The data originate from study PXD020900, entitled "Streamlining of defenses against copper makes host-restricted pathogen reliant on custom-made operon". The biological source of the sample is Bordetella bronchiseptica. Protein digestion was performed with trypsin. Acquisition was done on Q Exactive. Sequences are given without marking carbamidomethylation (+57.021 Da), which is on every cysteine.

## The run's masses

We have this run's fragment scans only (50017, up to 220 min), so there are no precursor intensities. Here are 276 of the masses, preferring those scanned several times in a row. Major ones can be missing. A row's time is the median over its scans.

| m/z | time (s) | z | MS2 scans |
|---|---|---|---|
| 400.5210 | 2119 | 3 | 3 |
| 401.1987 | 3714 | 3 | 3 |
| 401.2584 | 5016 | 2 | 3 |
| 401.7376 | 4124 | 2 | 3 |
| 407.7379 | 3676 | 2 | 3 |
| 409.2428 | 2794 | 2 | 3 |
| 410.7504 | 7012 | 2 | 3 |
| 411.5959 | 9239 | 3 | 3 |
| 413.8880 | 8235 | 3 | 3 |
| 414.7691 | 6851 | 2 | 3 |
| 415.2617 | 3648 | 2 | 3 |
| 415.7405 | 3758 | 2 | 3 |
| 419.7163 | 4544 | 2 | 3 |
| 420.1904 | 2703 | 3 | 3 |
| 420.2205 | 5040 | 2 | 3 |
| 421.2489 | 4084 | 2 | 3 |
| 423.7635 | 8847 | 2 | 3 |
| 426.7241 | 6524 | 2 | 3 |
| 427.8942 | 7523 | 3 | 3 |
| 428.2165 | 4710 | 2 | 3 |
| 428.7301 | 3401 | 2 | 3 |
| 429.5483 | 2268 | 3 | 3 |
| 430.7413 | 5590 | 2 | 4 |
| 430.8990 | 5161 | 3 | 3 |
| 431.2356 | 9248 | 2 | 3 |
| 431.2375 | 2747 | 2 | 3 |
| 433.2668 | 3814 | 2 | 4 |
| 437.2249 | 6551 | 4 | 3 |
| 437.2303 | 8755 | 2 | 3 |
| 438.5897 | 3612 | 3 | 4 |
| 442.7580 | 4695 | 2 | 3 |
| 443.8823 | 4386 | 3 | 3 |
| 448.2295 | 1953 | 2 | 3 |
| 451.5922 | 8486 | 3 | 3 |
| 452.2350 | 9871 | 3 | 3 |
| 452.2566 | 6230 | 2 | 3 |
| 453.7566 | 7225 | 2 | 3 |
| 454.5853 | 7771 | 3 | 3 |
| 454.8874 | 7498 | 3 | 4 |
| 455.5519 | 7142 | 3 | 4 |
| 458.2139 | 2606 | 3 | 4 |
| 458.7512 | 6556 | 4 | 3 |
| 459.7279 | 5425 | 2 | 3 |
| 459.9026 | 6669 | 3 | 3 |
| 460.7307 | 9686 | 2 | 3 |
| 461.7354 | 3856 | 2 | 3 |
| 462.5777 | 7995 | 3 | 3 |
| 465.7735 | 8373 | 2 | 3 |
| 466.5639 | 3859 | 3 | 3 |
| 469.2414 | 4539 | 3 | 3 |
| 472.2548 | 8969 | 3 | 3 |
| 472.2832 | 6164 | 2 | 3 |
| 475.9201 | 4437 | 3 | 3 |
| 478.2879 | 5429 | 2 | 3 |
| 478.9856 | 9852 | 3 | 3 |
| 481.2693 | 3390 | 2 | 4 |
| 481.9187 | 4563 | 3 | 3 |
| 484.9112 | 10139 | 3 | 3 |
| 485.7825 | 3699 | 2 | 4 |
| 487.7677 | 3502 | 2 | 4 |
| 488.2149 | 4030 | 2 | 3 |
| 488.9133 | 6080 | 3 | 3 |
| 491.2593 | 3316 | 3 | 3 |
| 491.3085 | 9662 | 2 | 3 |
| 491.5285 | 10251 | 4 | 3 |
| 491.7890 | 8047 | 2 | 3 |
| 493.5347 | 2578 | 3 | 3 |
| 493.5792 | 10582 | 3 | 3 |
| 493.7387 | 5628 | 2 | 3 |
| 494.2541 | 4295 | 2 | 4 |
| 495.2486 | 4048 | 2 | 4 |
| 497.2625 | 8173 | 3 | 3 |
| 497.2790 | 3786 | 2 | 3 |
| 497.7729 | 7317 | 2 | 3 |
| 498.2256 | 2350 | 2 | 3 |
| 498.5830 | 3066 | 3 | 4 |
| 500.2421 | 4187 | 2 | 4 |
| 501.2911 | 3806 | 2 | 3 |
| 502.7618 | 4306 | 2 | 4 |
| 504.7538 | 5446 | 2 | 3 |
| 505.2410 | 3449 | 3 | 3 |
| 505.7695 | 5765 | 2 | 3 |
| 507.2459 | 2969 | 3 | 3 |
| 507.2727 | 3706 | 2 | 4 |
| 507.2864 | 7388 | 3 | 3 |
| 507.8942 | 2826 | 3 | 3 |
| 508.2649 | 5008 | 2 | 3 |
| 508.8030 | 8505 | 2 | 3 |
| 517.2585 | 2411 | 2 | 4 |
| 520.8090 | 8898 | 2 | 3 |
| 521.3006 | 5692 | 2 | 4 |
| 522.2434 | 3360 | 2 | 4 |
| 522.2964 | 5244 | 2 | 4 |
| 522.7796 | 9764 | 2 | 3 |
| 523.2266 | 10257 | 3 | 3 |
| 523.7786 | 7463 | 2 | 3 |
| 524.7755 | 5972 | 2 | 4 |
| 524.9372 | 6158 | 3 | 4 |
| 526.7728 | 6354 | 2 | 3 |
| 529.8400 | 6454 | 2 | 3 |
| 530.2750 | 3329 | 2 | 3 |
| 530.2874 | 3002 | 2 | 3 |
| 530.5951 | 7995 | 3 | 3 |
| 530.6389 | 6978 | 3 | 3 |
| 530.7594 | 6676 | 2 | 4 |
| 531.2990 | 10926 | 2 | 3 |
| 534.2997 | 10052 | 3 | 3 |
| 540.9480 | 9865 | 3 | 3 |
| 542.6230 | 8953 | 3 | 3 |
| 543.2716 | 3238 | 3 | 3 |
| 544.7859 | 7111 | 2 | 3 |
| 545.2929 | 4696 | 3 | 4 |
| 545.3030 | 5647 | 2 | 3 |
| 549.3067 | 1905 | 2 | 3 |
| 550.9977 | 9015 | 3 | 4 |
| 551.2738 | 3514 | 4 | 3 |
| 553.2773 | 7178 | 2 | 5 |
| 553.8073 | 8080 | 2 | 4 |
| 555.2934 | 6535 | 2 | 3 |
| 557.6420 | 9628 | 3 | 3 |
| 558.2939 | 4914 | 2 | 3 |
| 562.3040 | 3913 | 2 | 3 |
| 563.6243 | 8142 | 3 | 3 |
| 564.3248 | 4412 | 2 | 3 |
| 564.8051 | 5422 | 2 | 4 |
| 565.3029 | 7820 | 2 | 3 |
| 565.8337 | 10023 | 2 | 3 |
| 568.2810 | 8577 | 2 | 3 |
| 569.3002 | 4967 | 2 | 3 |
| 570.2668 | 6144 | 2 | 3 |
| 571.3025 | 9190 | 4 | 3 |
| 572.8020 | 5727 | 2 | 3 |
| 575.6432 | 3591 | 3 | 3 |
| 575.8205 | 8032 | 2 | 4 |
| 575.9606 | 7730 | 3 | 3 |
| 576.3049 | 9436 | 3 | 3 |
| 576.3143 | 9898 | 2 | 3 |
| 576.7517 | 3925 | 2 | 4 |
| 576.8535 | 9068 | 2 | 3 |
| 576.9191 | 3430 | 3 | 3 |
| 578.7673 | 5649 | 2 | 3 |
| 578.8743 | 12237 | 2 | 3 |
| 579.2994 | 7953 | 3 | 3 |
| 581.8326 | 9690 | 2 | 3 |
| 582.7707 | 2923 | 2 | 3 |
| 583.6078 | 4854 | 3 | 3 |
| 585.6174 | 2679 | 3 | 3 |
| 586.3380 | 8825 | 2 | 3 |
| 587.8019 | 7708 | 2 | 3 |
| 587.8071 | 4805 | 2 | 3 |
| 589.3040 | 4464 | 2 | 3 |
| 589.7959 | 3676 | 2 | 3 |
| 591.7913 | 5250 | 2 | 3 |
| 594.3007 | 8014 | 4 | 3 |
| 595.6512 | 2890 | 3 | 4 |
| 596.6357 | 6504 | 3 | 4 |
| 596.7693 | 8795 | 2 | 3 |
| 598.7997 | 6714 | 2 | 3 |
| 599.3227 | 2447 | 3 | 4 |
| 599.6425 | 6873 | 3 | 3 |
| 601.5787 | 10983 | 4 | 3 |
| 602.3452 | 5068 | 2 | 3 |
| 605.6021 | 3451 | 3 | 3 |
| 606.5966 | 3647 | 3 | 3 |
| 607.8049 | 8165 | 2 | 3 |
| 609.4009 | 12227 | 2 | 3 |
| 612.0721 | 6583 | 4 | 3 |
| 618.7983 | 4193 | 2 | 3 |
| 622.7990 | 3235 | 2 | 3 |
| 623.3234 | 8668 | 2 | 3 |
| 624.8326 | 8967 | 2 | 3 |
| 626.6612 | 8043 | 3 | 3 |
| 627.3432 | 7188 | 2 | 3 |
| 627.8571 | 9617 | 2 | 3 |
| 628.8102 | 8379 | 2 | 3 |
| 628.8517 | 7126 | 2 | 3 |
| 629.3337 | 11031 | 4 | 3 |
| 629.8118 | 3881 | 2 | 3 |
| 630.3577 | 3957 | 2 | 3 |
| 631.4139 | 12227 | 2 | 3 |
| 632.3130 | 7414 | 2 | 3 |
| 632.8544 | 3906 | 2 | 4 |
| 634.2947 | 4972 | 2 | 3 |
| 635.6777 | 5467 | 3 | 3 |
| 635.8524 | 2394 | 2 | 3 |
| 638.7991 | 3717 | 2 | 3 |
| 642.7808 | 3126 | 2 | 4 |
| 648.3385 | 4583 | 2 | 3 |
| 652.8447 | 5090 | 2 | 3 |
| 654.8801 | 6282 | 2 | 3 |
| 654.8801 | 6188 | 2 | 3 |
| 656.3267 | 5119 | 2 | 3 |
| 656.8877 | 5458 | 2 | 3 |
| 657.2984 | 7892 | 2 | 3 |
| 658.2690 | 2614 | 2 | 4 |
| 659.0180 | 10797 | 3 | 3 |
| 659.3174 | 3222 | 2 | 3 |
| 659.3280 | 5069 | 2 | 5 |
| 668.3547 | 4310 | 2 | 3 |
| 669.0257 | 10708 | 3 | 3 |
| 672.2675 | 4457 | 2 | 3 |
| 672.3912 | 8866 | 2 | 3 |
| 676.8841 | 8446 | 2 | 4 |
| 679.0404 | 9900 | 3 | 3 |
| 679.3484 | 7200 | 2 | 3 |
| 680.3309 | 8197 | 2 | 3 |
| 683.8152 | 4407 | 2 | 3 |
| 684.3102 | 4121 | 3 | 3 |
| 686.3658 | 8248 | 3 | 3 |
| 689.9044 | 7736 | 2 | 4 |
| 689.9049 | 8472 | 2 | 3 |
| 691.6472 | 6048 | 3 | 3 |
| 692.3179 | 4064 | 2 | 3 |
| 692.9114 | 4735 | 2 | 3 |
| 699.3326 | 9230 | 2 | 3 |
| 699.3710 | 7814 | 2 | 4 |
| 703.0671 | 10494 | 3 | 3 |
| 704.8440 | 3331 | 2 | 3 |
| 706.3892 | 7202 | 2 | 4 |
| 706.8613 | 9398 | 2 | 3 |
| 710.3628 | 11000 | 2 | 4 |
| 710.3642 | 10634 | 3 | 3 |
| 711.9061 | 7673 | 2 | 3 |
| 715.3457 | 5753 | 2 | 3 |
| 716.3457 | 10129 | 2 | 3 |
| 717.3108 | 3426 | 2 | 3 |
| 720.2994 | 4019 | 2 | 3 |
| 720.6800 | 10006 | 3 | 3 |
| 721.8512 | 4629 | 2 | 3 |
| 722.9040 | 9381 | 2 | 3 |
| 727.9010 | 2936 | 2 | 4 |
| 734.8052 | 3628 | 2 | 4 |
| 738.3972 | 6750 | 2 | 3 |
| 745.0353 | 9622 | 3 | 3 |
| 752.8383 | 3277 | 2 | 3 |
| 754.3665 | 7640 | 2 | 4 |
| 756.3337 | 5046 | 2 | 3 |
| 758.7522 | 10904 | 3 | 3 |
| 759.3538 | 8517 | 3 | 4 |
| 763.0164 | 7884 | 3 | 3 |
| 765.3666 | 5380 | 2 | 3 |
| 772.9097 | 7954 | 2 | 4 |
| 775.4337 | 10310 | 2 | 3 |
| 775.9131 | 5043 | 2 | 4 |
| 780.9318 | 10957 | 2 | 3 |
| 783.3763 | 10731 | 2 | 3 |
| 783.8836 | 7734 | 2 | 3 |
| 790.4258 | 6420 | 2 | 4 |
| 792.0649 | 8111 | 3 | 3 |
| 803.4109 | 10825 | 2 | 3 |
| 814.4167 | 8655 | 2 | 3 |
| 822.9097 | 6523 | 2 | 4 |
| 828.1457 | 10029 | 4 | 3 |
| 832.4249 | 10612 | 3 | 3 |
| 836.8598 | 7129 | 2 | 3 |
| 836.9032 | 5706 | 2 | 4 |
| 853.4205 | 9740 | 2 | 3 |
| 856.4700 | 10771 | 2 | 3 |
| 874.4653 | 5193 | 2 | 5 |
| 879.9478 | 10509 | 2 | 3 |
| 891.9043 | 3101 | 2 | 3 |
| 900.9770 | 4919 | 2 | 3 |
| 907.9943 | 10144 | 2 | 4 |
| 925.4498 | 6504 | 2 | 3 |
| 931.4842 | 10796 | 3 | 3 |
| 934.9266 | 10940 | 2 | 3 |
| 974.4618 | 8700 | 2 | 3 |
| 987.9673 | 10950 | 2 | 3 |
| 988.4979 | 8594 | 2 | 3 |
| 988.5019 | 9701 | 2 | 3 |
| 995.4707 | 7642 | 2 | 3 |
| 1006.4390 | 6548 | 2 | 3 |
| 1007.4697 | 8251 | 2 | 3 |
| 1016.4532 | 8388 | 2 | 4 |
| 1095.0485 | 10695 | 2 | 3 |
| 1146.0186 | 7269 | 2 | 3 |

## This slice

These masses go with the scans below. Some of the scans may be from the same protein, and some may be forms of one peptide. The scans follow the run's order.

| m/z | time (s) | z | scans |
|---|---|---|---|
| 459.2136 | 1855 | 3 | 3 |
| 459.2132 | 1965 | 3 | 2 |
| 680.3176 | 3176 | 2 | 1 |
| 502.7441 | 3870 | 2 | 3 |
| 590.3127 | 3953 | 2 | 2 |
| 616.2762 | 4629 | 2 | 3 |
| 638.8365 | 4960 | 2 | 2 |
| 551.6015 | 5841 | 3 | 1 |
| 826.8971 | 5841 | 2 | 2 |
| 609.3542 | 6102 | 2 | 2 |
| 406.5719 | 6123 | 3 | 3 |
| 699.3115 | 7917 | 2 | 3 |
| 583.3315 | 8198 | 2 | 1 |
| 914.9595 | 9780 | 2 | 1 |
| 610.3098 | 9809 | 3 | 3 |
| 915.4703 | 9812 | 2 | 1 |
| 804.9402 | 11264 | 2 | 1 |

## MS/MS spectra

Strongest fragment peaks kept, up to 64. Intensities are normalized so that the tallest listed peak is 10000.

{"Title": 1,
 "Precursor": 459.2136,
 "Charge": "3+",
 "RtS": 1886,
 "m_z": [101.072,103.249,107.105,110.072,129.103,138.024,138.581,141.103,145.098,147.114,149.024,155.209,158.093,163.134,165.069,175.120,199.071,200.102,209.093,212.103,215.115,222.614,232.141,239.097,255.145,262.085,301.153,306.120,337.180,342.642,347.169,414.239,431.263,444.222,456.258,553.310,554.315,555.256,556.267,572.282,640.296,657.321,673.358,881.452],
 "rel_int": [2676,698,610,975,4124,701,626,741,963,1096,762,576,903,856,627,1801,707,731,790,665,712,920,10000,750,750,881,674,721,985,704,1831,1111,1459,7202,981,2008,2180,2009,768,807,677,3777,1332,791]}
Matched peaks: 232.141 (y2); 444.222 (y4); 657.321 (b6); 101.072 (imm Q); 555.256 (y5-NH3); 347.169 (y3); 175.120 (y1); 414.239 (b4); 222.614 (y4²⁺); 158.093 (y1-NH3); 572.282 (y5); 215.115 (y2-NH3); 640.296 (b6-NH3); 301.153 (b3)
Peptide: KGDLQDM[Oxidation]QPDGR
Certainty: 0.99
Source protein: Large ribosomal subunit assembly factor BipA (typA, A0ABR4RCL0)

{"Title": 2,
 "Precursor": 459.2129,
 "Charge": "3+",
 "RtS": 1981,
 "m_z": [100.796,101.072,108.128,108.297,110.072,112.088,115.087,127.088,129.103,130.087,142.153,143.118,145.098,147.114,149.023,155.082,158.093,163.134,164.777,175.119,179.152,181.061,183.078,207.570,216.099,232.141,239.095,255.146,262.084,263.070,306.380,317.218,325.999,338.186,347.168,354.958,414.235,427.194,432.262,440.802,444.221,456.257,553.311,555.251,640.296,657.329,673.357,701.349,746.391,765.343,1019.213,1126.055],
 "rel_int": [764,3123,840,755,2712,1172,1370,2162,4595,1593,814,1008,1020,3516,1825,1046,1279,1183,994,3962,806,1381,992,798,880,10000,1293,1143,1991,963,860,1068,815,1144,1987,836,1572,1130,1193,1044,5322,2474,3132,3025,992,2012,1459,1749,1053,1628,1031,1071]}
Same precursor as scan 1, but 2 min later. Recurring here: that scan's b4, b6, y1, y2, y3 and y4.
Matched peaks: 232.141 (y2); 444.221 (y4); 175.119 (y1); 101.072 (imm Q); 555.251 (y5-NH3); 657.329 (b6); 347.168 (y3); 414.235 (b4); 158.093 (y1-NH3); 112.088 (imm R-NH3); 427.194 (y4-NH3); 640.296 (b6-NH3)
Peptide: KGDLQDM[Oxidation]QPDGR
Certainty: 0.99
Source protein: Large ribosomal subunit assembly factor BipA (typA, A0ABR4RCL0)

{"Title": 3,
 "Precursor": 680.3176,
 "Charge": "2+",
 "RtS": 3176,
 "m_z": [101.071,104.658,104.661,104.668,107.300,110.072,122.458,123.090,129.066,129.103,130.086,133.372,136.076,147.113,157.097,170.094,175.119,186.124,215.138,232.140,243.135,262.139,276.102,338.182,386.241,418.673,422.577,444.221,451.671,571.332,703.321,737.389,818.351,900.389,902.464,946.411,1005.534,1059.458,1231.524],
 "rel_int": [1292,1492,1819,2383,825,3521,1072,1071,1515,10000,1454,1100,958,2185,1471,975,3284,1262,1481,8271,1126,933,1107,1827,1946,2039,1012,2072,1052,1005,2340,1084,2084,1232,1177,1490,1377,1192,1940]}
Compared with scan 2, this peptide measures about 16.00 Da lighter. The peaks in common include that scan's y1, y2 and y4.
Matched peaks: 232.140 (y2); 175.119 (y1); 703.321 (y6); 818.351 (y7); 444.221 (y4); 1231.524 (y11); 946.411 (y8); 101.071 (imm Q); 186.124 (b2)
Peptide: KGDLQDMQPDGR
Certainty: 0.99
Source protein: Large ribosomal subunit assembly factor BipA (typA, A0ABR4RCL0)

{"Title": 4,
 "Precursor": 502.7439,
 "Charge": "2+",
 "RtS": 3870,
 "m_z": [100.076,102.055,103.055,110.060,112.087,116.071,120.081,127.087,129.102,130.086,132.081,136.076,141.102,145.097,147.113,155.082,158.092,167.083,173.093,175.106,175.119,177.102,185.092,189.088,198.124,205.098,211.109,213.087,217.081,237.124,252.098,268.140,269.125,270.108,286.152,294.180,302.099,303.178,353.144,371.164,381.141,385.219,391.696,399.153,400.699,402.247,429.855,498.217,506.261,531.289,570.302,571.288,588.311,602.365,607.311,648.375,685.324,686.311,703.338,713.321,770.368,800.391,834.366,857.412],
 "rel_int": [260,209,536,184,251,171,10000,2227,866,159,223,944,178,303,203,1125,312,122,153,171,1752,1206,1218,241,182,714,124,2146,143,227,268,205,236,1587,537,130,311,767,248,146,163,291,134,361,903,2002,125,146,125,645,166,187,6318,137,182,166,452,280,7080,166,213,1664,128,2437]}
Matched peaks: 120.081 (imm F); 703.338 (y6); 588.311 (y5); 857.412 (y8); 127.087 (int(GP-CO)); 213.087 (int(PD)); 402.247 (y3); 175.119 (y1); 800.391 (y7); 270.108 (int(GPD)); 185.092 (int(PD-CO)); 177.102 (a2); 155.082 (int(GP)); 400.699 (y7²⁺); 303.178 (y2); 205.098 (b2); 531.289 (y4); 286.152 (y2-NH3); 685.324 (y6-H2O); 399.153 (int(PDGE)); 158.092 (y1-NH3); 302.099 (int(DGE)); 385.219 (y3-NH3); 686.311 (y6-NH3); 112.087 (imm R-NH3); 102.055 (imm E); 571.288 (y5-NH3); 570.302 (y5-H2O); 498.217 (int(PDGEV)); 391.696 (y7-H2O²⁺)
Peptide: FGPDGEVQR
Certainty: 0.99
Source protein: Large ribosomal subunit assembly factor BipA (typA, A0ABR4RCL0)

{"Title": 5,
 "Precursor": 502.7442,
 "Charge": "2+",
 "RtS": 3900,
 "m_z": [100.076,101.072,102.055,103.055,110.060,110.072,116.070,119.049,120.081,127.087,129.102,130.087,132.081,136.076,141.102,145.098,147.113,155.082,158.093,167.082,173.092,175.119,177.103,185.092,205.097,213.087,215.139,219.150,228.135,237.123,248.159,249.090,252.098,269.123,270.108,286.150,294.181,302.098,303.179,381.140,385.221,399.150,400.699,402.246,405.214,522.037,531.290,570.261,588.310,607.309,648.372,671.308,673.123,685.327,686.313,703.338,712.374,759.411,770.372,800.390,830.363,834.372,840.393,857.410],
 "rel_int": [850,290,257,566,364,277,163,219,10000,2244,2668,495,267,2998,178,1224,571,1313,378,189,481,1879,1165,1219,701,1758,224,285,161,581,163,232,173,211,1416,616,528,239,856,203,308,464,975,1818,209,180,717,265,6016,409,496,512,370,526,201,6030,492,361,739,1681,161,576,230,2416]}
The same precursor as scan 4. Shared peaks include scan 4's y2, y3, y4, y5, y6, y7, y7²⁺ and y8.
Matched peaks: 120.081 (imm F); 703.338 (y6); 588.310 (y5); 857.410 (y8); 127.087 (int(GP-CO)); 175.119 (y1); 402.246 (y3); 213.087 (int(PD)); 800.390 (y7); 270.108 (int(GPD)); 155.082 (int(GP)); 185.092 (int(PD-CO)); 177.103 (a2); 400.699 (y7²⁺); 303.179 (y2); 531.290 (y4); 205.097 (b2); 286.150 (y2-NH3); 685.327 (y6-H2O); 399.150 (int(PDGE)); 158.093 (y1-NH3); 385.221 (y3-NH3); 101.072 (imm Q); 102.055 (imm E); 302.098 (int(DGE)); 686.313 (y6-NH3); 830.363 (b8); 228.135 (int(VQ))
Peptide: FGPDGEVQR
Certainty: 0.99
Source protein: Large ribosomal subunit assembly factor BipA (typA, A0ABR4RCL0)

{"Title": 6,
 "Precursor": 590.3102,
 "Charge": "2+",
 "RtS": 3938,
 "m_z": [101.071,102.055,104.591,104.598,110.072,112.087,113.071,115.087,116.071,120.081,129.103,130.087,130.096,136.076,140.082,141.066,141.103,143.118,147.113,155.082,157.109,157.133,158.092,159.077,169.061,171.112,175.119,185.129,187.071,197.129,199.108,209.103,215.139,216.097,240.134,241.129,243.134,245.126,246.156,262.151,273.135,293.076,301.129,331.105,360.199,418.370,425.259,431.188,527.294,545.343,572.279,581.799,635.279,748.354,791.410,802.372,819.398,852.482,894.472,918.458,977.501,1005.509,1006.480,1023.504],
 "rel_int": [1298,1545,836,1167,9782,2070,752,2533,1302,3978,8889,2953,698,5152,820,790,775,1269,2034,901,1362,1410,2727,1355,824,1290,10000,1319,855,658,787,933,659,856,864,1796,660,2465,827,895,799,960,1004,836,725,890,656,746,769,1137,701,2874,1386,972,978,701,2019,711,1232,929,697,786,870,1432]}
Matched peaks: 175.119 (y1); 136.076 (imm Y); 581.799 (parent-NH3²⁺); 158.092 (y1-NH3); 245.126 (y2-NH3); 112.087 (imm R-NH3); 819.398 (b7); 102.055 (imm E); 1023.504 (y9); 635.279 (b5); 157.109 (y1-H2O); 894.472 (y8); 545.343 (y5); 791.410 (a7); 748.354 (b6); 918.458 (b8); 262.151 (y2); 1006.480 (y9-NH3); 1005.509 (b9); 802.372 (b7-NH3); 977.501 (a9)
Peptide: REGYELAVSR
Certainty: 0.99
Source protein: Large ribosomal subunit assembly factor BipA (typA, A0ABR4RCL0)

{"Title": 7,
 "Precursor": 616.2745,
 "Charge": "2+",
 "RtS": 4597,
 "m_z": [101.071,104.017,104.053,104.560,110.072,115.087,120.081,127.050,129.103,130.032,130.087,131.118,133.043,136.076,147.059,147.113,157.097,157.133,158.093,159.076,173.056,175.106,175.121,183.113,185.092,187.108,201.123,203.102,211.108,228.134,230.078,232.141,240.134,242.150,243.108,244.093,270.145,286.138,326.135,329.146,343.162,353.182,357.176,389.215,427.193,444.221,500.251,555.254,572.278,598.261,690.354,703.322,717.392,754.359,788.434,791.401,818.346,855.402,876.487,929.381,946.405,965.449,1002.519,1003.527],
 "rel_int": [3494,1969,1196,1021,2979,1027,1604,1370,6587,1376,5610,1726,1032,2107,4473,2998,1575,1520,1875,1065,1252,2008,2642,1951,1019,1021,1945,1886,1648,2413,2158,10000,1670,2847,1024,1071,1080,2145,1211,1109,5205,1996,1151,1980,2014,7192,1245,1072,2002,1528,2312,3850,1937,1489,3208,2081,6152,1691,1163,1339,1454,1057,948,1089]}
Compared with scan 3, this peptide measures about 128.09 Da lighter. The peaks in common include that scan's y1, y2, y4, y6, y7 and y8.
Matched peaks: 232.141 (y2); 444.221 (y4); 818.346 (y7); 343.162 (y6-H2O²⁺); 703.322 (y6); 101.071 (imm Q); 175.121 (y1); 286.138 (b3); 427.193 (y4-NH3); 572.278 (y5); 158.093 (y1-NH3); 946.405 (y8); 929.381 (y8-NH3); 173.056 (b2); 104.053 (imm M); 357.176 (int(DLQ)); 555.254 (y5-NH3)
Peptide: GDLQDMQPDGR
Certainty: 0.99
Source protein: Large ribosomal subunit assembly factor BipA (typA, A0ABR4RCL0)

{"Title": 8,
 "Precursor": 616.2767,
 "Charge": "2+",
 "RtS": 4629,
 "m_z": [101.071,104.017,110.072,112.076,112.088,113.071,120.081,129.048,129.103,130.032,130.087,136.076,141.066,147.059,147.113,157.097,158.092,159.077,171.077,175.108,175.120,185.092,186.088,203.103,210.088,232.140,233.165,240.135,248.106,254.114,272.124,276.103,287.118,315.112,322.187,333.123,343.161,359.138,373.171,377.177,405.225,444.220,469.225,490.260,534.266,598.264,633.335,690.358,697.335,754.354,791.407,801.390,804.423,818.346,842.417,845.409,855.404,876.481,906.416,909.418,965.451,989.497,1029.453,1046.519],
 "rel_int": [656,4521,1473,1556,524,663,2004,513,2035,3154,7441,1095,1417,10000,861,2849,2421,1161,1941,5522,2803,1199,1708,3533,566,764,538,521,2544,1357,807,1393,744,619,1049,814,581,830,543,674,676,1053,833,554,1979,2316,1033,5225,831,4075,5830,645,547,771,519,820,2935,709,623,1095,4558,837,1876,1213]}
The same precursor as scan 7. Recurring here: scan 7's y1, y2, y4 and y7.
Matched peaks: 175.120 (y1); 158.092 (y1-NH3); 444.220 (y4); 818.346 (y7); 232.140 (y2); 101.071 (imm Q); 343.161 (y6-H2O²⁺); 112.088 (imm R-NH3)
Peptide: GDLQDMQPDGR
Certainty: 0.90
Source protein: Large ribosomal subunit assembly factor BipA (typA, A0ABR4RCL0)

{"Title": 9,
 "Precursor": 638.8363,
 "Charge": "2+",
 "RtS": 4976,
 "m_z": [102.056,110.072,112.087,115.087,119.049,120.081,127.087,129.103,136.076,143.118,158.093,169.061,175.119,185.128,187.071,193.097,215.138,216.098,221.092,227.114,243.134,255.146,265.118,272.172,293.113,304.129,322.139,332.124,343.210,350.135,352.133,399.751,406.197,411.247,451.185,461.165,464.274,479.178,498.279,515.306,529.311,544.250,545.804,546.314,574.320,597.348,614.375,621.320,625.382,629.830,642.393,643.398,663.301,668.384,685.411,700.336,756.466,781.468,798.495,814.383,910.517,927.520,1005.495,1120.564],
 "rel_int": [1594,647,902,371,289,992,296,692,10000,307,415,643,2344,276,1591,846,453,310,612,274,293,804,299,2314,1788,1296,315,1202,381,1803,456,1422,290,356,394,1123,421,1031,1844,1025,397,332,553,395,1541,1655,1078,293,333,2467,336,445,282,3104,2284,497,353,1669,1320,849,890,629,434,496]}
Matched peaks: 136.076 (imm Y); 668.384 (y6-NH3); 629.830 (parent-H2O²⁺); 175.119 (y1); 272.172 (y2); 685.411 (y6); 498.279 (y4-NH3); 350.135 (b3); 293.113 (int(YE)); 781.468 (y7-NH3); 597.348 (y5-NH3); 102.056 (a1); 187.071 (b2); 574.320 (y10²⁺); 399.751 (y7²⁺); 798.495 (y7); 332.124 (b3-H2O); 461.165 (b4-H2O); 614.375 (y5); 479.178 (b4); 515.306 (y4); 112.087 (imm R-NH3); 910.517 (y8-NH3); 193.097 (int(GY-CO)); 255.146 (y2-NH3); 169.061 (b2-H2O); 221.092 (int(GY)); 545.804 (y9²⁺); 215.138 (int(EL-CO)); 1005.495 (b9); 464.274 (y8²⁺); 158.093 (y1-NH3); 451.185 (a4); 343.210 (y6²⁺); 411.247 (y3-NH3); 322.139 (a3); 265.118 (int(YE-CO)); 243.134 (int(EL)); 406.197 (int(YEL)); 663.301 (b6); 185.128 (int(LA))
Peptide: EGYELAVSRPR
Certainty: 0.99
Source protein: Large ribosomal subunit assembly factor BipA (typA, A0ABR4RCL0)

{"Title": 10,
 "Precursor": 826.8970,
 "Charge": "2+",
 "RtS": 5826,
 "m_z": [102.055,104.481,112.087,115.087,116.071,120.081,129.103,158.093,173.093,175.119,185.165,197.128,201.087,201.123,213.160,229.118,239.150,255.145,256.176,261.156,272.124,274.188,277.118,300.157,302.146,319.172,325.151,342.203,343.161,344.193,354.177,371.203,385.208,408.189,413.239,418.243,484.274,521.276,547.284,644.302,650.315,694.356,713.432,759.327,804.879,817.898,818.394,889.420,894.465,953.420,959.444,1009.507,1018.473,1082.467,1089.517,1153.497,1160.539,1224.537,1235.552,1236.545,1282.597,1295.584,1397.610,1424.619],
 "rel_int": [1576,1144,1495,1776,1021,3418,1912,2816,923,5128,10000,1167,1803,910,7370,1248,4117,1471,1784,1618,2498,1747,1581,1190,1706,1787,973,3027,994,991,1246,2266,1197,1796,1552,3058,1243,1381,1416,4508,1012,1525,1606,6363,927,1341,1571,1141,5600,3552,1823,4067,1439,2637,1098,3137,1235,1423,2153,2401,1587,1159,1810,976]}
Matched peaks: 759.327 (b7); 894.465 (y8); 175.119 (y1); 644.302 (b6); 239.150 (b2-NH3); 1009.507 (y9); 120.081 (imm F); 418.243 (y4); 158.093 (y1-NH3); 1236.545 (b11 isotope); 371.203 (b3); 1235.552 (b11); 959.444 (b9); 1397.610 (y13); 319.172 (y3); 256.176 (b2); 302.146 (y3-NH3); 1282.597 (y12); 277.118 (int(FE)); 102.055 (imm E); 818.394 (parent-NH3²⁺); 694.356 (y6); 112.087 (imm R-NH3); 547.284 (y5); 817.898 (parent-H2O²⁺); 229.118 (int(EV)); 354.177 (b3-NH3); 201.123 (int(TV))
Peptide: VRDTGDDTVFEVSGR
Certainty: 0.99
Source protein: Large ribosomal subunit assembly factor BipA (typA, A0ABR4RCL0)

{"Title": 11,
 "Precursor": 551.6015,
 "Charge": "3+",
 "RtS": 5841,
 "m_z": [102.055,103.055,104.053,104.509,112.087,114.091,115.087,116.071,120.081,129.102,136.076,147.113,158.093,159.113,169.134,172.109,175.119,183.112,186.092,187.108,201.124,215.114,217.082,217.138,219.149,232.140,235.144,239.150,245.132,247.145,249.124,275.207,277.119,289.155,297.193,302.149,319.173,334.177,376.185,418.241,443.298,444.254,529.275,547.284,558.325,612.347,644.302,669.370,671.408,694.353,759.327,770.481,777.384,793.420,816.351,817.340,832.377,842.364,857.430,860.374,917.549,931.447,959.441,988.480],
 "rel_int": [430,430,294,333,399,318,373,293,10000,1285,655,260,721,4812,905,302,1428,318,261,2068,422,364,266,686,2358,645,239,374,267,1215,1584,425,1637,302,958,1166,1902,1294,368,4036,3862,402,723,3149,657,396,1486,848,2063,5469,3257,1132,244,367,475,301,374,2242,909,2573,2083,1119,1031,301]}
Same neutral mass as scan 10, at another charge and at about the same time. Shared peaks include that scan's b6, b7, b9, y1, y3, y4, y5 and y6.
Matched peaks: 120.081 (imm F); 694.353 (y6); 418.241 (y4); 759.327 (b7); 547.284 (y5); 860.374 (b8); 219.149 (int(VF-CO)); 842.364 (b8-H2O); 319.173 (y3); 277.119 (int(FE)); 249.124 (int(FE-CO)); 644.302 (b6); 175.119 (y1); 247.145 (int(VF)); 302.149 (y3-NH3); 931.447 (a9); 959.441 (b9); 529.275 (b5); 158.093 (y1-NH3); 232.140 (y2); 102.055 (imm E); 201.124 (int(TV)); 112.087 (imm R-NH3); 239.150 (b2-NH3); 832.377 (a8); 376.185 (int(VFE)); 793.420 (y7); 215.114 (y2-NH3); 183.112 (int(TV-H2O)); 217.082 (int(DT))
Peptide: VRDTGDDTVFEVSGR
Certainty: 0.99
Source protein: Large ribosomal subunit assembly factor BipA (typA, A0ABR4RCL0)
Further peaks fit a co-eluting peptide: SVFVIDPAKK, charge 2, m/z 552.33; its peaks: 147.113 (y1); 187.108 (b2); 275.207 (y2); 334.177 (b3); 443.298 (y4); 558.325 (y5); 671.408 (y6); 770.481 (y7); 917.549 (y8)

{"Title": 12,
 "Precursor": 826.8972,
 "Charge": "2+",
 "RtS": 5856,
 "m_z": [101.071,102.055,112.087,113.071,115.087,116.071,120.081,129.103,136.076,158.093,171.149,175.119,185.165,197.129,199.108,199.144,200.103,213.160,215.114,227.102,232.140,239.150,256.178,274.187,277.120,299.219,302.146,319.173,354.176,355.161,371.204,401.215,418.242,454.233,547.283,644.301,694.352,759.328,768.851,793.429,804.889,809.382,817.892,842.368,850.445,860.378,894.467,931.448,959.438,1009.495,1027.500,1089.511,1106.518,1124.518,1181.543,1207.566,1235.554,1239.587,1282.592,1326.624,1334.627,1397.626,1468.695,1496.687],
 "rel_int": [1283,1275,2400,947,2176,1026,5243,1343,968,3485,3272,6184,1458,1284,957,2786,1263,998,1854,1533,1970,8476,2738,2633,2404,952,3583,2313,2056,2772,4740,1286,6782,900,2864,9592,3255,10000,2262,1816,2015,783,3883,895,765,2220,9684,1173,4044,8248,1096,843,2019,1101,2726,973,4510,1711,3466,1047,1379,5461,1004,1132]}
The same precursor as scan 10. Shared peaks include scan 10's y3, y4, y5, y6, y8, y9, y12 and y13.
Matched peaks: 759.328 (b7); 894.467 (y8); 644.301 (b6); 239.150 (b2-NH3); 1009.495 (y9); 418.242 (y4); 175.119 (y1); 1397.626 (y13); 120.081 (imm F); 371.204 (b3); 1235.554 (b11); 959.438 (b9); 817.892 (parent-H2O²⁺); 302.146 (y3-NH3); 158.093 (y1-NH3); 1282.592 (y12); 694.352 (y6); 547.283 (y5); 256.178 (b2); 1181.543 (y11); 277.120 (int(FE)); 112.087 (imm R-NH3); 319.173 (y3); 768.851 (y14-NH3²⁺); 860.378 (b8); 354.176 (b3-NH3); 1106.518 (b10); 232.140 (y2); 215.114 (y2-NH3); 1334.627 (b12); 401.215 (y4-NH3); 102.055 (imm E); 931.448 (a9); 1124.518 (y10); 1207.566 (a11); 842.368 (b8-H2O)
Peptide: VRDTGDDTVFEVSGR
Certainty: 0.99
Source protein: Large ribosomal subunit assembly factor BipA (typA, A0ABR4RCL0)

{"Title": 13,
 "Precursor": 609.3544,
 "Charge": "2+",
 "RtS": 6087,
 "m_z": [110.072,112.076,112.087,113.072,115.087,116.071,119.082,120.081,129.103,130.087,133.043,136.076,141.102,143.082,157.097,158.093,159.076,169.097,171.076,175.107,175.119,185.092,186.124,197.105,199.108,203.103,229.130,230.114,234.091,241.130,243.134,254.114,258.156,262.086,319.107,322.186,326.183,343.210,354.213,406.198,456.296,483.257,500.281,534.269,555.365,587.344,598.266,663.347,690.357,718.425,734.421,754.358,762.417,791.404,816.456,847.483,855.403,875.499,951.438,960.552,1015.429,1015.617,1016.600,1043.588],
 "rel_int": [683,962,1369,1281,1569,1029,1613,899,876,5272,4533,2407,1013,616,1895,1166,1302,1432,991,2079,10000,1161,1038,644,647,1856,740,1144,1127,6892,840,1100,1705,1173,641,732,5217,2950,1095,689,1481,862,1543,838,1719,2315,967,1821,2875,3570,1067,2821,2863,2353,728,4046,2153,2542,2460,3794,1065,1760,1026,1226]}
Matched peaks: 175.119 (y1); 241.130 (b2-NH3); 326.183 (y3-NH3); 960.552 (y8); 718.425 (y6); 343.210 (y3); 762.417 (b6); 875.499 (b7); 136.076 (imm Y); 663.347 (b5); 555.365 (y5); 258.156 (b2); 500.281 (b4); 456.296 (y4); 169.097 (int(PA)); 112.087 (imm R-NH3); 1043.588 (b9); 158.093 (y1-NH3); 354.213 (b3-NH3); 734.421 (a6); 141.102 (int(PA-CO)); 483.257 (b4-NH3); 243.134 (int(LE)); 229.130 (y2-NH3); 406.198 (int(LEY))
Peptide: TRLEYVIPAR
Certainty: 0.99
Source protein: Large ribosomal subunit assembly factor BipA (typA, A0ABR4RCL0)
Further peaks fit a co-eluting peptide: TTCTGVEM[Oxidation]FR, charge 2, m/z 609.27; its peaks: 203.103 (b2); 322.186 (y2); 598.266 (y4); 754.358 (y6); 855.403 (y7); 1015.429 (y8)

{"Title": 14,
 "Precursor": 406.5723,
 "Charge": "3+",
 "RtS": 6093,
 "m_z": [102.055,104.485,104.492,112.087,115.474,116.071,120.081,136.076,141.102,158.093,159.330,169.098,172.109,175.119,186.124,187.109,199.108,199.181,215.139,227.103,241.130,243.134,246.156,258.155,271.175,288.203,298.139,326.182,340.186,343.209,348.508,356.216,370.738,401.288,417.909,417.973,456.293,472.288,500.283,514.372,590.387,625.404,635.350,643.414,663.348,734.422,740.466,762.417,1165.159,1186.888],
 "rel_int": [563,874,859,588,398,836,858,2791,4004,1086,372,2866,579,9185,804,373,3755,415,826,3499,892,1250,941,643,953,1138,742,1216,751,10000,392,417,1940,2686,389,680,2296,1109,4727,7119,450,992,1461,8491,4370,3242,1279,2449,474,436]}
Same neutral mass as scan 13, at another charge and at about the same time. The peaks in common include that scan's b2, b4, b5, b6, y1, y3 and y4.
Matched peaks: 343.209 (y3); 175.119 (y1); 500.283 (b4); 663.348 (b5); 734.422 (a6); 136.076 (imm Y); 762.417 (b6); 456.293 (y4); 635.350 (a5); 243.134 (int(LE)); 326.182 (y3-NH3); 472.288 (a4); 158.093 (y1-NH3); 246.156 (y2); 241.130 (b2-NH3); 215.139 (int(LE-CO)); 186.124 (b3²⁺); 258.155 (b2); 112.087 (imm R-NH3); 172.109 (y3²⁺); 102.055 (imm E)
Peptide: TRLEYVIPAR
Certainty: 0.99
Source protein: Large ribosomal subunit assembly factor BipA (typA, A0ABR4RCL0)
Further peaks fit a co-eluting peptide: APEIILR, charge 2, m/z 406.26; its peaks: 169.098 (b2); 288.203 (y2); 298.139 (b3); 401.288 (y3); 514.372 (y4); 643.414 (y5); 740.466 (y6)

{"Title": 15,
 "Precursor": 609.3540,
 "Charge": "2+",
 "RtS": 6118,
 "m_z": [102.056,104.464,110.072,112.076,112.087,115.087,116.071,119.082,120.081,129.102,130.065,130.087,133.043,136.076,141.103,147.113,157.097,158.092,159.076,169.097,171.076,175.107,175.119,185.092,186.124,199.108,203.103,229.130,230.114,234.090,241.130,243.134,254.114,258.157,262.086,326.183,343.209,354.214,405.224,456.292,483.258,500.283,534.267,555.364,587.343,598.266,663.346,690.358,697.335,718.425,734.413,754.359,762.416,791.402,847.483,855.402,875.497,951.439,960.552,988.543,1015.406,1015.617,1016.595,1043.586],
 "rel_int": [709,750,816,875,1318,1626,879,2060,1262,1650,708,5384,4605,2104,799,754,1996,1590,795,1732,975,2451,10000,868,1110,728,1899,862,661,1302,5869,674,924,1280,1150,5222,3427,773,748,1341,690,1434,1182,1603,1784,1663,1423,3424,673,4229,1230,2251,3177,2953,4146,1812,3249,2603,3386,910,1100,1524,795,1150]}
The same precursor as scan 13. The peaks in common include scan 13's b7, b9, y1, y3, y4, y5, y6 and y8.
Matched peaks: 175.119 (y1); 241.130 (b2-NH3); 326.183 (y3-NH3); 718.425 (y6); 343.209 (y3); 960.552 (y8); 875.497 (b7); 762.416 (b6); 136.076 (imm Y); 169.097 (int(PA)); 555.364 (y5); 158.092 (y1-NH3); 500.283 (b4); 663.346 (b5); 456.292 (y4); 112.087 (imm R-NH3); 258.157 (b2); 1043.586 (b9); 229.130 (y2-NH3); 141.103 (int(PA-CO)); 354.214 (b3-NH3); 102.056 (imm E); 483.258 (b4-NH3); 243.134 (int(LE))
Peptide: TRLEYVIPAR
Certainty: 0.99
Source protein: Large ribosomal subunit assembly factor BipA (typA, A0ABR4RCL0)
Further peaks fit a co-eluting peptide: TTCTGVEM[Oxidation]FR, charge 2, m/z 609.27; its peaks: 203.103 (b2); 598.266 (y4); 697.335 (y5); 754.359 (y6); 855.402 (y7)

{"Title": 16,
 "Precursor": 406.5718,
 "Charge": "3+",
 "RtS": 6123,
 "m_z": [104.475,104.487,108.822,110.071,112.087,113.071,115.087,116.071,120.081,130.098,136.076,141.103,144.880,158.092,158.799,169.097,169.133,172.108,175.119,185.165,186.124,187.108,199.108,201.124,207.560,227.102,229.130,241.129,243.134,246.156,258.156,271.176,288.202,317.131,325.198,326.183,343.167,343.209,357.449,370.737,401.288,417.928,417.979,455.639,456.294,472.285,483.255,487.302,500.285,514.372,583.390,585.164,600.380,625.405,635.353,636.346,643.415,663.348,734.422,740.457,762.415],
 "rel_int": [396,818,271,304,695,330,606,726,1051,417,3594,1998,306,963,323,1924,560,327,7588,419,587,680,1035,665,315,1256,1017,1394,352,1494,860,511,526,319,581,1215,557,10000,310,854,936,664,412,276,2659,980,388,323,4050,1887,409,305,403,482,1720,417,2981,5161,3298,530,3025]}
Same neutral mass as scan 15, at another charge and at about the same time. The peaks in common include scan 15's b2, b4, b5, b6, y1, y3 and y4.
Matched peaks: 343.209 (y3); 175.119 (y1); 663.348 (b5); 500.285 (b4); 136.076 (imm Y); 734.422 (a6); 762.415 (b6); 456.294 (y4); 141.103 (int(PA-CO)); 169.097 (int(PA)); 635.353 (a5); 246.156 (y2); 241.129 (b2-NH3); 326.183 (y3-NH3); 229.130 (y2-NH3); 472.285 (a4); 158.092 (y1-NH3); 258.156 (b2); 112.087 (imm R-NH3); 186.124 (b3²⁺); 325.198 (y3-H2O); 483.255 (b4-NH3); 243.134 (int(LE)); 172.108 (y3²⁺)
Peptide: TRLEYVIPAR
Certainty: 0.99
Source protein: Large ribosomal subunit assembly factor BipA (typA, A0ABR4RCL0)

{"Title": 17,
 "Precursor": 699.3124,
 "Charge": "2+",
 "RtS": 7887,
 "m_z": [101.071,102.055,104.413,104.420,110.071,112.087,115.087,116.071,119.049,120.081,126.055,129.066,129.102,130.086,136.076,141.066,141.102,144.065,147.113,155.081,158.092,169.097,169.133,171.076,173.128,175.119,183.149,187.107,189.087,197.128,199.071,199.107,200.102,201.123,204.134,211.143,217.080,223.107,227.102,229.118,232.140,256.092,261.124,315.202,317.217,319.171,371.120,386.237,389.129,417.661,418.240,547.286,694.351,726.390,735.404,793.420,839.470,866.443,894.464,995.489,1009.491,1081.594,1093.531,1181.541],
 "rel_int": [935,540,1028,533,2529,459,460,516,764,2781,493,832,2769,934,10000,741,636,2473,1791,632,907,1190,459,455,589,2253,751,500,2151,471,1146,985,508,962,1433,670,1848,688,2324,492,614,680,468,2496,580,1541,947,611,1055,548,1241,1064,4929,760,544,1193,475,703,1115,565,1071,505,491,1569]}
Against scan 10, the neutral mass is about 255.17 Da lighter. The peaks in common include scan 10's y1, y3, y4, y5, y6, y8 and y9. Moved by the same mass: scan 10's b6 to 389.129 (b4 here).
Matched peaks: 694.351 (y6); 120.081 (imm F); 175.119 (y1); 189.087 (a2); 217.080 (b2); 1181.541 (y11); 319.171 (y3); 418.240 (y4); 793.420 (y7); 199.071 (b2-H2O); 894.464 (y8); 1009.491 (y9); 547.286 (y5); 389.129 (b4); 371.120 (b4-H2O); 158.092 (y1-NH3); 256.092 (b3-H2O); 232.140 (y2); 102.055 (imm E); 112.087 (imm R-NH3)
Peptide: DTGDDTVFEVSGR
Certainty: 0.99
Source protein: Large ribosomal subunit assembly factor BipA (typA, A0ABR4RCL0)

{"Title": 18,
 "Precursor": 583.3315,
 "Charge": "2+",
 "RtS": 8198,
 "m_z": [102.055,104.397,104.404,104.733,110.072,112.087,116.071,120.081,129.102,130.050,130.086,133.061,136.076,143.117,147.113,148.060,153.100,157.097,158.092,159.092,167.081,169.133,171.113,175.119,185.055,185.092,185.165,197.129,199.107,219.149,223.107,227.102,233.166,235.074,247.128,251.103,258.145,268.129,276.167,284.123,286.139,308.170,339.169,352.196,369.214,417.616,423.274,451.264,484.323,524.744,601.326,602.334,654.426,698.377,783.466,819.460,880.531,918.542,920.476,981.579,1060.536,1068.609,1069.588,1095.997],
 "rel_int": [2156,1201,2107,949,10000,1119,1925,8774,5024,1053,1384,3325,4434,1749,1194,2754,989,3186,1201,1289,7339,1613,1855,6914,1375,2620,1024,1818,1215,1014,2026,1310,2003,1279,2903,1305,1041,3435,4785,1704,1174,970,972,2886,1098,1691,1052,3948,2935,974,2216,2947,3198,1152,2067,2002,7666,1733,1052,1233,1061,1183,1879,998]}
Matched peaks: 880.531 (y8); 167.081 (b2-H2O); 175.119 (y1); 268.129 (b3-H2O); 654.426 (y6); 157.097 (a2); 484.323 (y4); 185.092 (b2); 102.055 (imm E); 783.466 (y7); 284.123 (int(PEG)); 981.579 (y9); 158.092 (y1-NH3); 1068.609 (y10); 286.139 (b3); 112.087 (imm R-NH3); 258.145 (a3)
Peptide: PSTPEGLPVLR
Certainty: 0.99
Source protein: Large ribosomal subunit assembly factor BipA (typA, A0ABR4RCL0)

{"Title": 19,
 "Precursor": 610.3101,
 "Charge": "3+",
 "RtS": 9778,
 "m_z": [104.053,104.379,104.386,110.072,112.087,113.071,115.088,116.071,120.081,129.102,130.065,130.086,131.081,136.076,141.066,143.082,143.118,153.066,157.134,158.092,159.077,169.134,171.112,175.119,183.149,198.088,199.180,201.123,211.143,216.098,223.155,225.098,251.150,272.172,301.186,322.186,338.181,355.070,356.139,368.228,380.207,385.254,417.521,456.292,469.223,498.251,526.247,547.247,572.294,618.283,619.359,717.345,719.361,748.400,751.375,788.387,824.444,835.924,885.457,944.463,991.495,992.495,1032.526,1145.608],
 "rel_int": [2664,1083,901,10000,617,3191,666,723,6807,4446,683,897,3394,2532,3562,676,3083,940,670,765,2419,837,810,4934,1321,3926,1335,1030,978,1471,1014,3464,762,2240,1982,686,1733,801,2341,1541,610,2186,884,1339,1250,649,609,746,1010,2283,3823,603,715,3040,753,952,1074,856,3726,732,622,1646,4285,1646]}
Matched peaks: 110.072 (imm H); 120.081 (imm F); 175.119 (y1); 1032.526 (y8); 198.088 (b3-H2O); 619.359 (y5); 885.457 (y7); 141.066 (b2-H2O); 225.098 (int(SH)); 131.081 (a2); 143.118 (int(GL-CO)); 748.400 (y6); 104.053 (imm M); 136.076 (imm Y); 159.077 (b2); 356.139 (int(MSH)); 385.254 (y3); 338.181 (int(SHI)); 1145.608 (y9); 368.228 (y3-NH3); 216.098 (b3); 456.292 (y4); 183.149 (int(PL-CO)); 469.223 (int(LMSH)); 223.155 (int(HI-CO)); 211.143 (int(PL)); 835.924 (y14²⁺); 171.112 (int(GL)); 158.092 (y1-NH3); 251.150 (int(HI)); 547.247 (b6); 944.463 (b9); 112.087 (imm R-NH3)
Peptide: GTGLMSHIFHEYAPLR
Certainty: 0.99
Source protein: Large ribosomal subunit assembly factor BipA (typA, A0ABR4RCL0)

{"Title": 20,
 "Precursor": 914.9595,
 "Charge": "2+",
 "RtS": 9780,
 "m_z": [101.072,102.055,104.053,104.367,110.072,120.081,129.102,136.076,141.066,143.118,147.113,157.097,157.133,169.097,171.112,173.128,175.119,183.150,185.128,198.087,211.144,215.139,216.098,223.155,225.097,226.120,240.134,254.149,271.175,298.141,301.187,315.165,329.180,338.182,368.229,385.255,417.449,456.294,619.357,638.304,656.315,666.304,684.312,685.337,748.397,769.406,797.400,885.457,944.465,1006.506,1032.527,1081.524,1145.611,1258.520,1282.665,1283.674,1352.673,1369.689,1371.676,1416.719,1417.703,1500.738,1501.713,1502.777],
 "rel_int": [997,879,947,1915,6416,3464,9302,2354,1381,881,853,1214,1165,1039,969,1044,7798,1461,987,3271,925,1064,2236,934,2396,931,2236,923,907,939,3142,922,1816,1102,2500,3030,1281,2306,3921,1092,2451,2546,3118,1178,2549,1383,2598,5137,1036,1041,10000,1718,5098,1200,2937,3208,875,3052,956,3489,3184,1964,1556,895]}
The same neutral mass as scan 19, at another charge and at about the same time. Shared peaks include scan 19's y1, y3, y4, y5, y6, y7, y8 and y9.
Matched peaks: 1032.527 (y8); 175.119 (y1); 110.072 (imm H); 885.457 (y7); 1145.611 (y9); 619.357 (y5); 120.081 (imm F); 198.087 (b3-H2O); 1283.674 (y10 isotope); 301.187 (a4); 684.312 (b7); 1369.689 (y11); 385.255 (y3); 1282.665 (y10); 797.400 (b8); 748.397 (y6); 666.304 (b7-H2O); 368.229 (y3-NH3); 656.315 (a7); 225.097 (int(SH)); 136.076 (imm Y); 456.294 (y4); 216.098 (b3); 1500.738 (y12); 329.180 (b4); 1081.524 (b10); 183.150 (int(PL-CO)); 769.406 (a8); 141.066 (b2-H2O); 338.182 (int(SHI)); 169.097 (int(AP)); 944.465 (b9); 171.112 (int(GL)); 104.053 (imm M); 211.144 (int(PL)); 271.175 (y2-NH3); 143.118 (int(GL-CO)); 102.055 (imm E); 1352.673 (y11-NH3)
Peptide: GTGLMSHIFHEYAPLR
Certainty: 0.99
Source protein: Large ribosomal subunit assembly factor BipA (typA, A0ABR4RCL0)

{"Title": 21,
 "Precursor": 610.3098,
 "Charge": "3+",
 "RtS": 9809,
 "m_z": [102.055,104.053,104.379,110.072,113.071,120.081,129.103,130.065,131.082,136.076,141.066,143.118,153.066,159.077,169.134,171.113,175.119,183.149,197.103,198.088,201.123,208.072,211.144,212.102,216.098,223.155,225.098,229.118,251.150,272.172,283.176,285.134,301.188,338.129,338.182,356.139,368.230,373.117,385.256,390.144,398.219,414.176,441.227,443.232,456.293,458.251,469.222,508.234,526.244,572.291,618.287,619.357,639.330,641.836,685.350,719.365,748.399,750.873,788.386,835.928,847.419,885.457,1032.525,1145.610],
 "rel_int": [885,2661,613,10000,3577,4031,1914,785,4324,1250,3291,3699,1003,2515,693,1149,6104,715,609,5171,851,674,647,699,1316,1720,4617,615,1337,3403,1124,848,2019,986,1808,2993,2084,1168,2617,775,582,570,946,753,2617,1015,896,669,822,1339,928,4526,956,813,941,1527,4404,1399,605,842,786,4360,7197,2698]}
The same precursor as scan 19. Shared peaks include that scan's y3, y4, y5, y6, y7, y8, y9 and y14²⁺.
Matched peaks: 110.072 (imm H); 1032.525 (y8); 175.119 (y1); 198.088 (b3-H2O); 225.098 (int(SH)); 619.357 (y5); 748.399 (y6); 885.457 (y7); 131.082 (a2); 120.081 (imm F); 143.118 (int(GL-CO)); 141.066 (b2-H2O); 356.139 (int(MSH)); 1145.610 (y9); 104.053 (imm M); 385.256 (y3); 456.293 (y4); 159.077 (b2); 368.230 (y3-NH3); 338.182 (int(SHI)); 223.155 (int(HI-CO)); 750.873 (y12²⁺); 251.150 (int(HI)); 216.098 (b3); 136.076 (imm Y); 171.113 (int(GL)); 338.129 (int(MSH-H2O)); 685.350 (y11²⁺); 469.222 (int(LMSH)); 102.055 (imm E); 285.134 (int(FH)); 835.928 (y14²⁺); 641.836 (y10²⁺); 443.232 (y7²⁺); 183.149 (int(PL-CO)); 211.144 (int(PL)); 197.103 (int(SH-CO)); 398.219 (int(HIF)); 414.176 (int(FHE))
Peptide: GTGLMSHIFHEYAPLR
Certainty: 0.99
Source protein: Large ribosomal subunit assembly factor BipA (typA, A0ABR4RCL0)

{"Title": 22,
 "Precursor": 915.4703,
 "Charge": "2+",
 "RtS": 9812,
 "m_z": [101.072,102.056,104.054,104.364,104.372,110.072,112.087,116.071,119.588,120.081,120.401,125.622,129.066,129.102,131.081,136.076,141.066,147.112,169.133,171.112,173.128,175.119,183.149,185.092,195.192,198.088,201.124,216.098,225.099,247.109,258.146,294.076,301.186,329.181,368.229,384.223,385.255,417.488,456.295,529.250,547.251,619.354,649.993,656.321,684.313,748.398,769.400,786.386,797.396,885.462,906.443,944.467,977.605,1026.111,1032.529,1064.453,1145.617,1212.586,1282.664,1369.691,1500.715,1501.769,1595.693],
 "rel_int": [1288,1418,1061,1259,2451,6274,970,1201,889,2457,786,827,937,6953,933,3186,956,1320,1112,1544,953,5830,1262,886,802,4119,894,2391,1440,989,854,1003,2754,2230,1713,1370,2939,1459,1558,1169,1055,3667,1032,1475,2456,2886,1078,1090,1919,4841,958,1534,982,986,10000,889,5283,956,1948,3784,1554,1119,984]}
Matched peaks: 1032.529 (y8); 110.072 (imm H); 175.119 (y1); 1145.617 (y9); 885.462 (y7); 198.088 (b3-H2O); 1369.691 (y11); 619.354 (y5); 136.076 (imm Y); 385.255 (y3); 748.398 (y6); 301.186 (a4); 120.081 (imm F); 684.313 (b7); 216.098 (b3); 329.181 (b4); 1282.664 (y10); 797.396 (b8); 368.229 (y3-NH3); 456.295 (y4); 1500.715 (y12); 171.112 (int(GL)); 944.467 (b9); 656.321 (a7); 225.099 (int(SH)); 102.056 (imm E); 529.250 (b6-H2O); 769.400 (a8); 104.054 (imm M); 547.251 (b6); 112.087 (imm R-NH3); 906.443 (parent-NH3²⁺); 141.066 (b2-H2O); 131.081 (a2)
Peptide: GTGLMSHIFHEYAPLR selected as M+1
Certainty: 0.90
Source protein: Large ribosomal subunit assembly factor BipA (typA, A0ABR4RCL0)

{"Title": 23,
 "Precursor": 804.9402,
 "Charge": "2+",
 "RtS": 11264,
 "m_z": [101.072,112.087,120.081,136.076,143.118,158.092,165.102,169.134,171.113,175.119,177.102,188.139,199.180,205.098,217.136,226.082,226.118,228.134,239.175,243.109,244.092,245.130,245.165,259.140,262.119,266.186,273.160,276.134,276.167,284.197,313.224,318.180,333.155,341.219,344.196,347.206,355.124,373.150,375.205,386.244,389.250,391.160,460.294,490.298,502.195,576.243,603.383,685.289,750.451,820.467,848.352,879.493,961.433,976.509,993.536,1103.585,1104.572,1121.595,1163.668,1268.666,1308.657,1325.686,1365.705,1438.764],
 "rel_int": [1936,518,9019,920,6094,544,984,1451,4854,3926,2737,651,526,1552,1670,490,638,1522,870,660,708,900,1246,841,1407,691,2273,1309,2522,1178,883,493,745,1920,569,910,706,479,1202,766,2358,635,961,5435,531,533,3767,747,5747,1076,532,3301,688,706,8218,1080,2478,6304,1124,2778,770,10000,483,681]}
Matched peaks: 1325.686 (y11); 120.081 (imm F); 993.536 (y8); 1121.595 (y9); 143.118 (a2); 750.451 (y6); 490.298 (y4); 171.113 (b2); 175.119 (y1); 603.383 (y5); 879.493 (y7); 1268.666 (y10); 177.102 (int(GF-CO)); 276.167 (y2); 1104.572 (y9-NH3); 389.250 (y3); 101.072 (imm Q); 341.219 (b4); 205.098 (int(GF)); 276.134 (int(FQ)); 284.197 (b3); 1103.585 (y9-H2O); 313.224 (a4); 259.140 (y2-NH3); 1308.657 (y11-NH3); 333.155 (int(GFQ)); 244.092 (int(NE)); 976.509 (y8-NH3); 266.186 (b3-H2O); 1438.764 (y12); 243.109 (int(QN)); 391.160 (int(NEF)); 158.092 (y1-NH3); 112.087 (imm R-NH3); 318.180 (int(IGF)); 226.082 (int(NE-H2O)); 373.150 (int(NEF-H2O))
Peptide: GLIGFQNEFLTLTR
Certainty: 0.99
Source protein: Large ribosomal subunit assembly factor BipA (typA, A0ABR4RCL0)

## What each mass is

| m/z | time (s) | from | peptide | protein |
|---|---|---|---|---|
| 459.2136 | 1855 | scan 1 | KGDLQDM[Oxidation]QPDGR | typA |
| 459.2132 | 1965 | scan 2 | KGDLQDM[Oxidation]QPDGR | typA |
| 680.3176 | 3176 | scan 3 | KGDLQDMQPDGR | typA |
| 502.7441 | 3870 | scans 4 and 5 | FGPDGEVQR | typA |
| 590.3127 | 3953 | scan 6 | REGYELAVSR | typA |
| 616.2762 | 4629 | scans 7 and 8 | GDLQDMQPDGR | typA |
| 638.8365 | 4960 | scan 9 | EGYELAVSRPR | typA |
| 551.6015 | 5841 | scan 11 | VRDTGDDTVFEVSGR | typA |
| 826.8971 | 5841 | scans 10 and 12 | VRDTGDDTVFEVSGR | typA |
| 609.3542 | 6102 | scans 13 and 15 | TRLEYVIPAR | typA |
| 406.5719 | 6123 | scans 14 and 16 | TRLEYVIPAR | typA |
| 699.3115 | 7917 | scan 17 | DTGDDTVFEVSGR | typA |
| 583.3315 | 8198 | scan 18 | PSTPEGLPVLR | typA |
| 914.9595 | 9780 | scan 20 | GTGLMSHIFHEYAPLR | typA |
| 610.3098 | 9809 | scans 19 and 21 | GTGLMSHIFHEYAPLR | typA |
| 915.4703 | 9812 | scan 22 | GTGLMSHIFHEYAPLR selected as M+1 | typA |
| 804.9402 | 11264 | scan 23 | GLIGFQNEFLTLTR | typA |

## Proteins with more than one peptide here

- Scans 1, 2, 3, 4, 5, 6, 7, 8, 9, 10, 11, 12, 13, 14, 15, 16, 17, 18, 19, 20, 21, 22 and 23: 11 peptides of Large ribosomal subunit assembly factor BipA (typA, A0ABR4RCL0). These scans cover residues 241-249, 292-302, 348-362, 376-387, 424-435 and 438-477 of its 606 residues.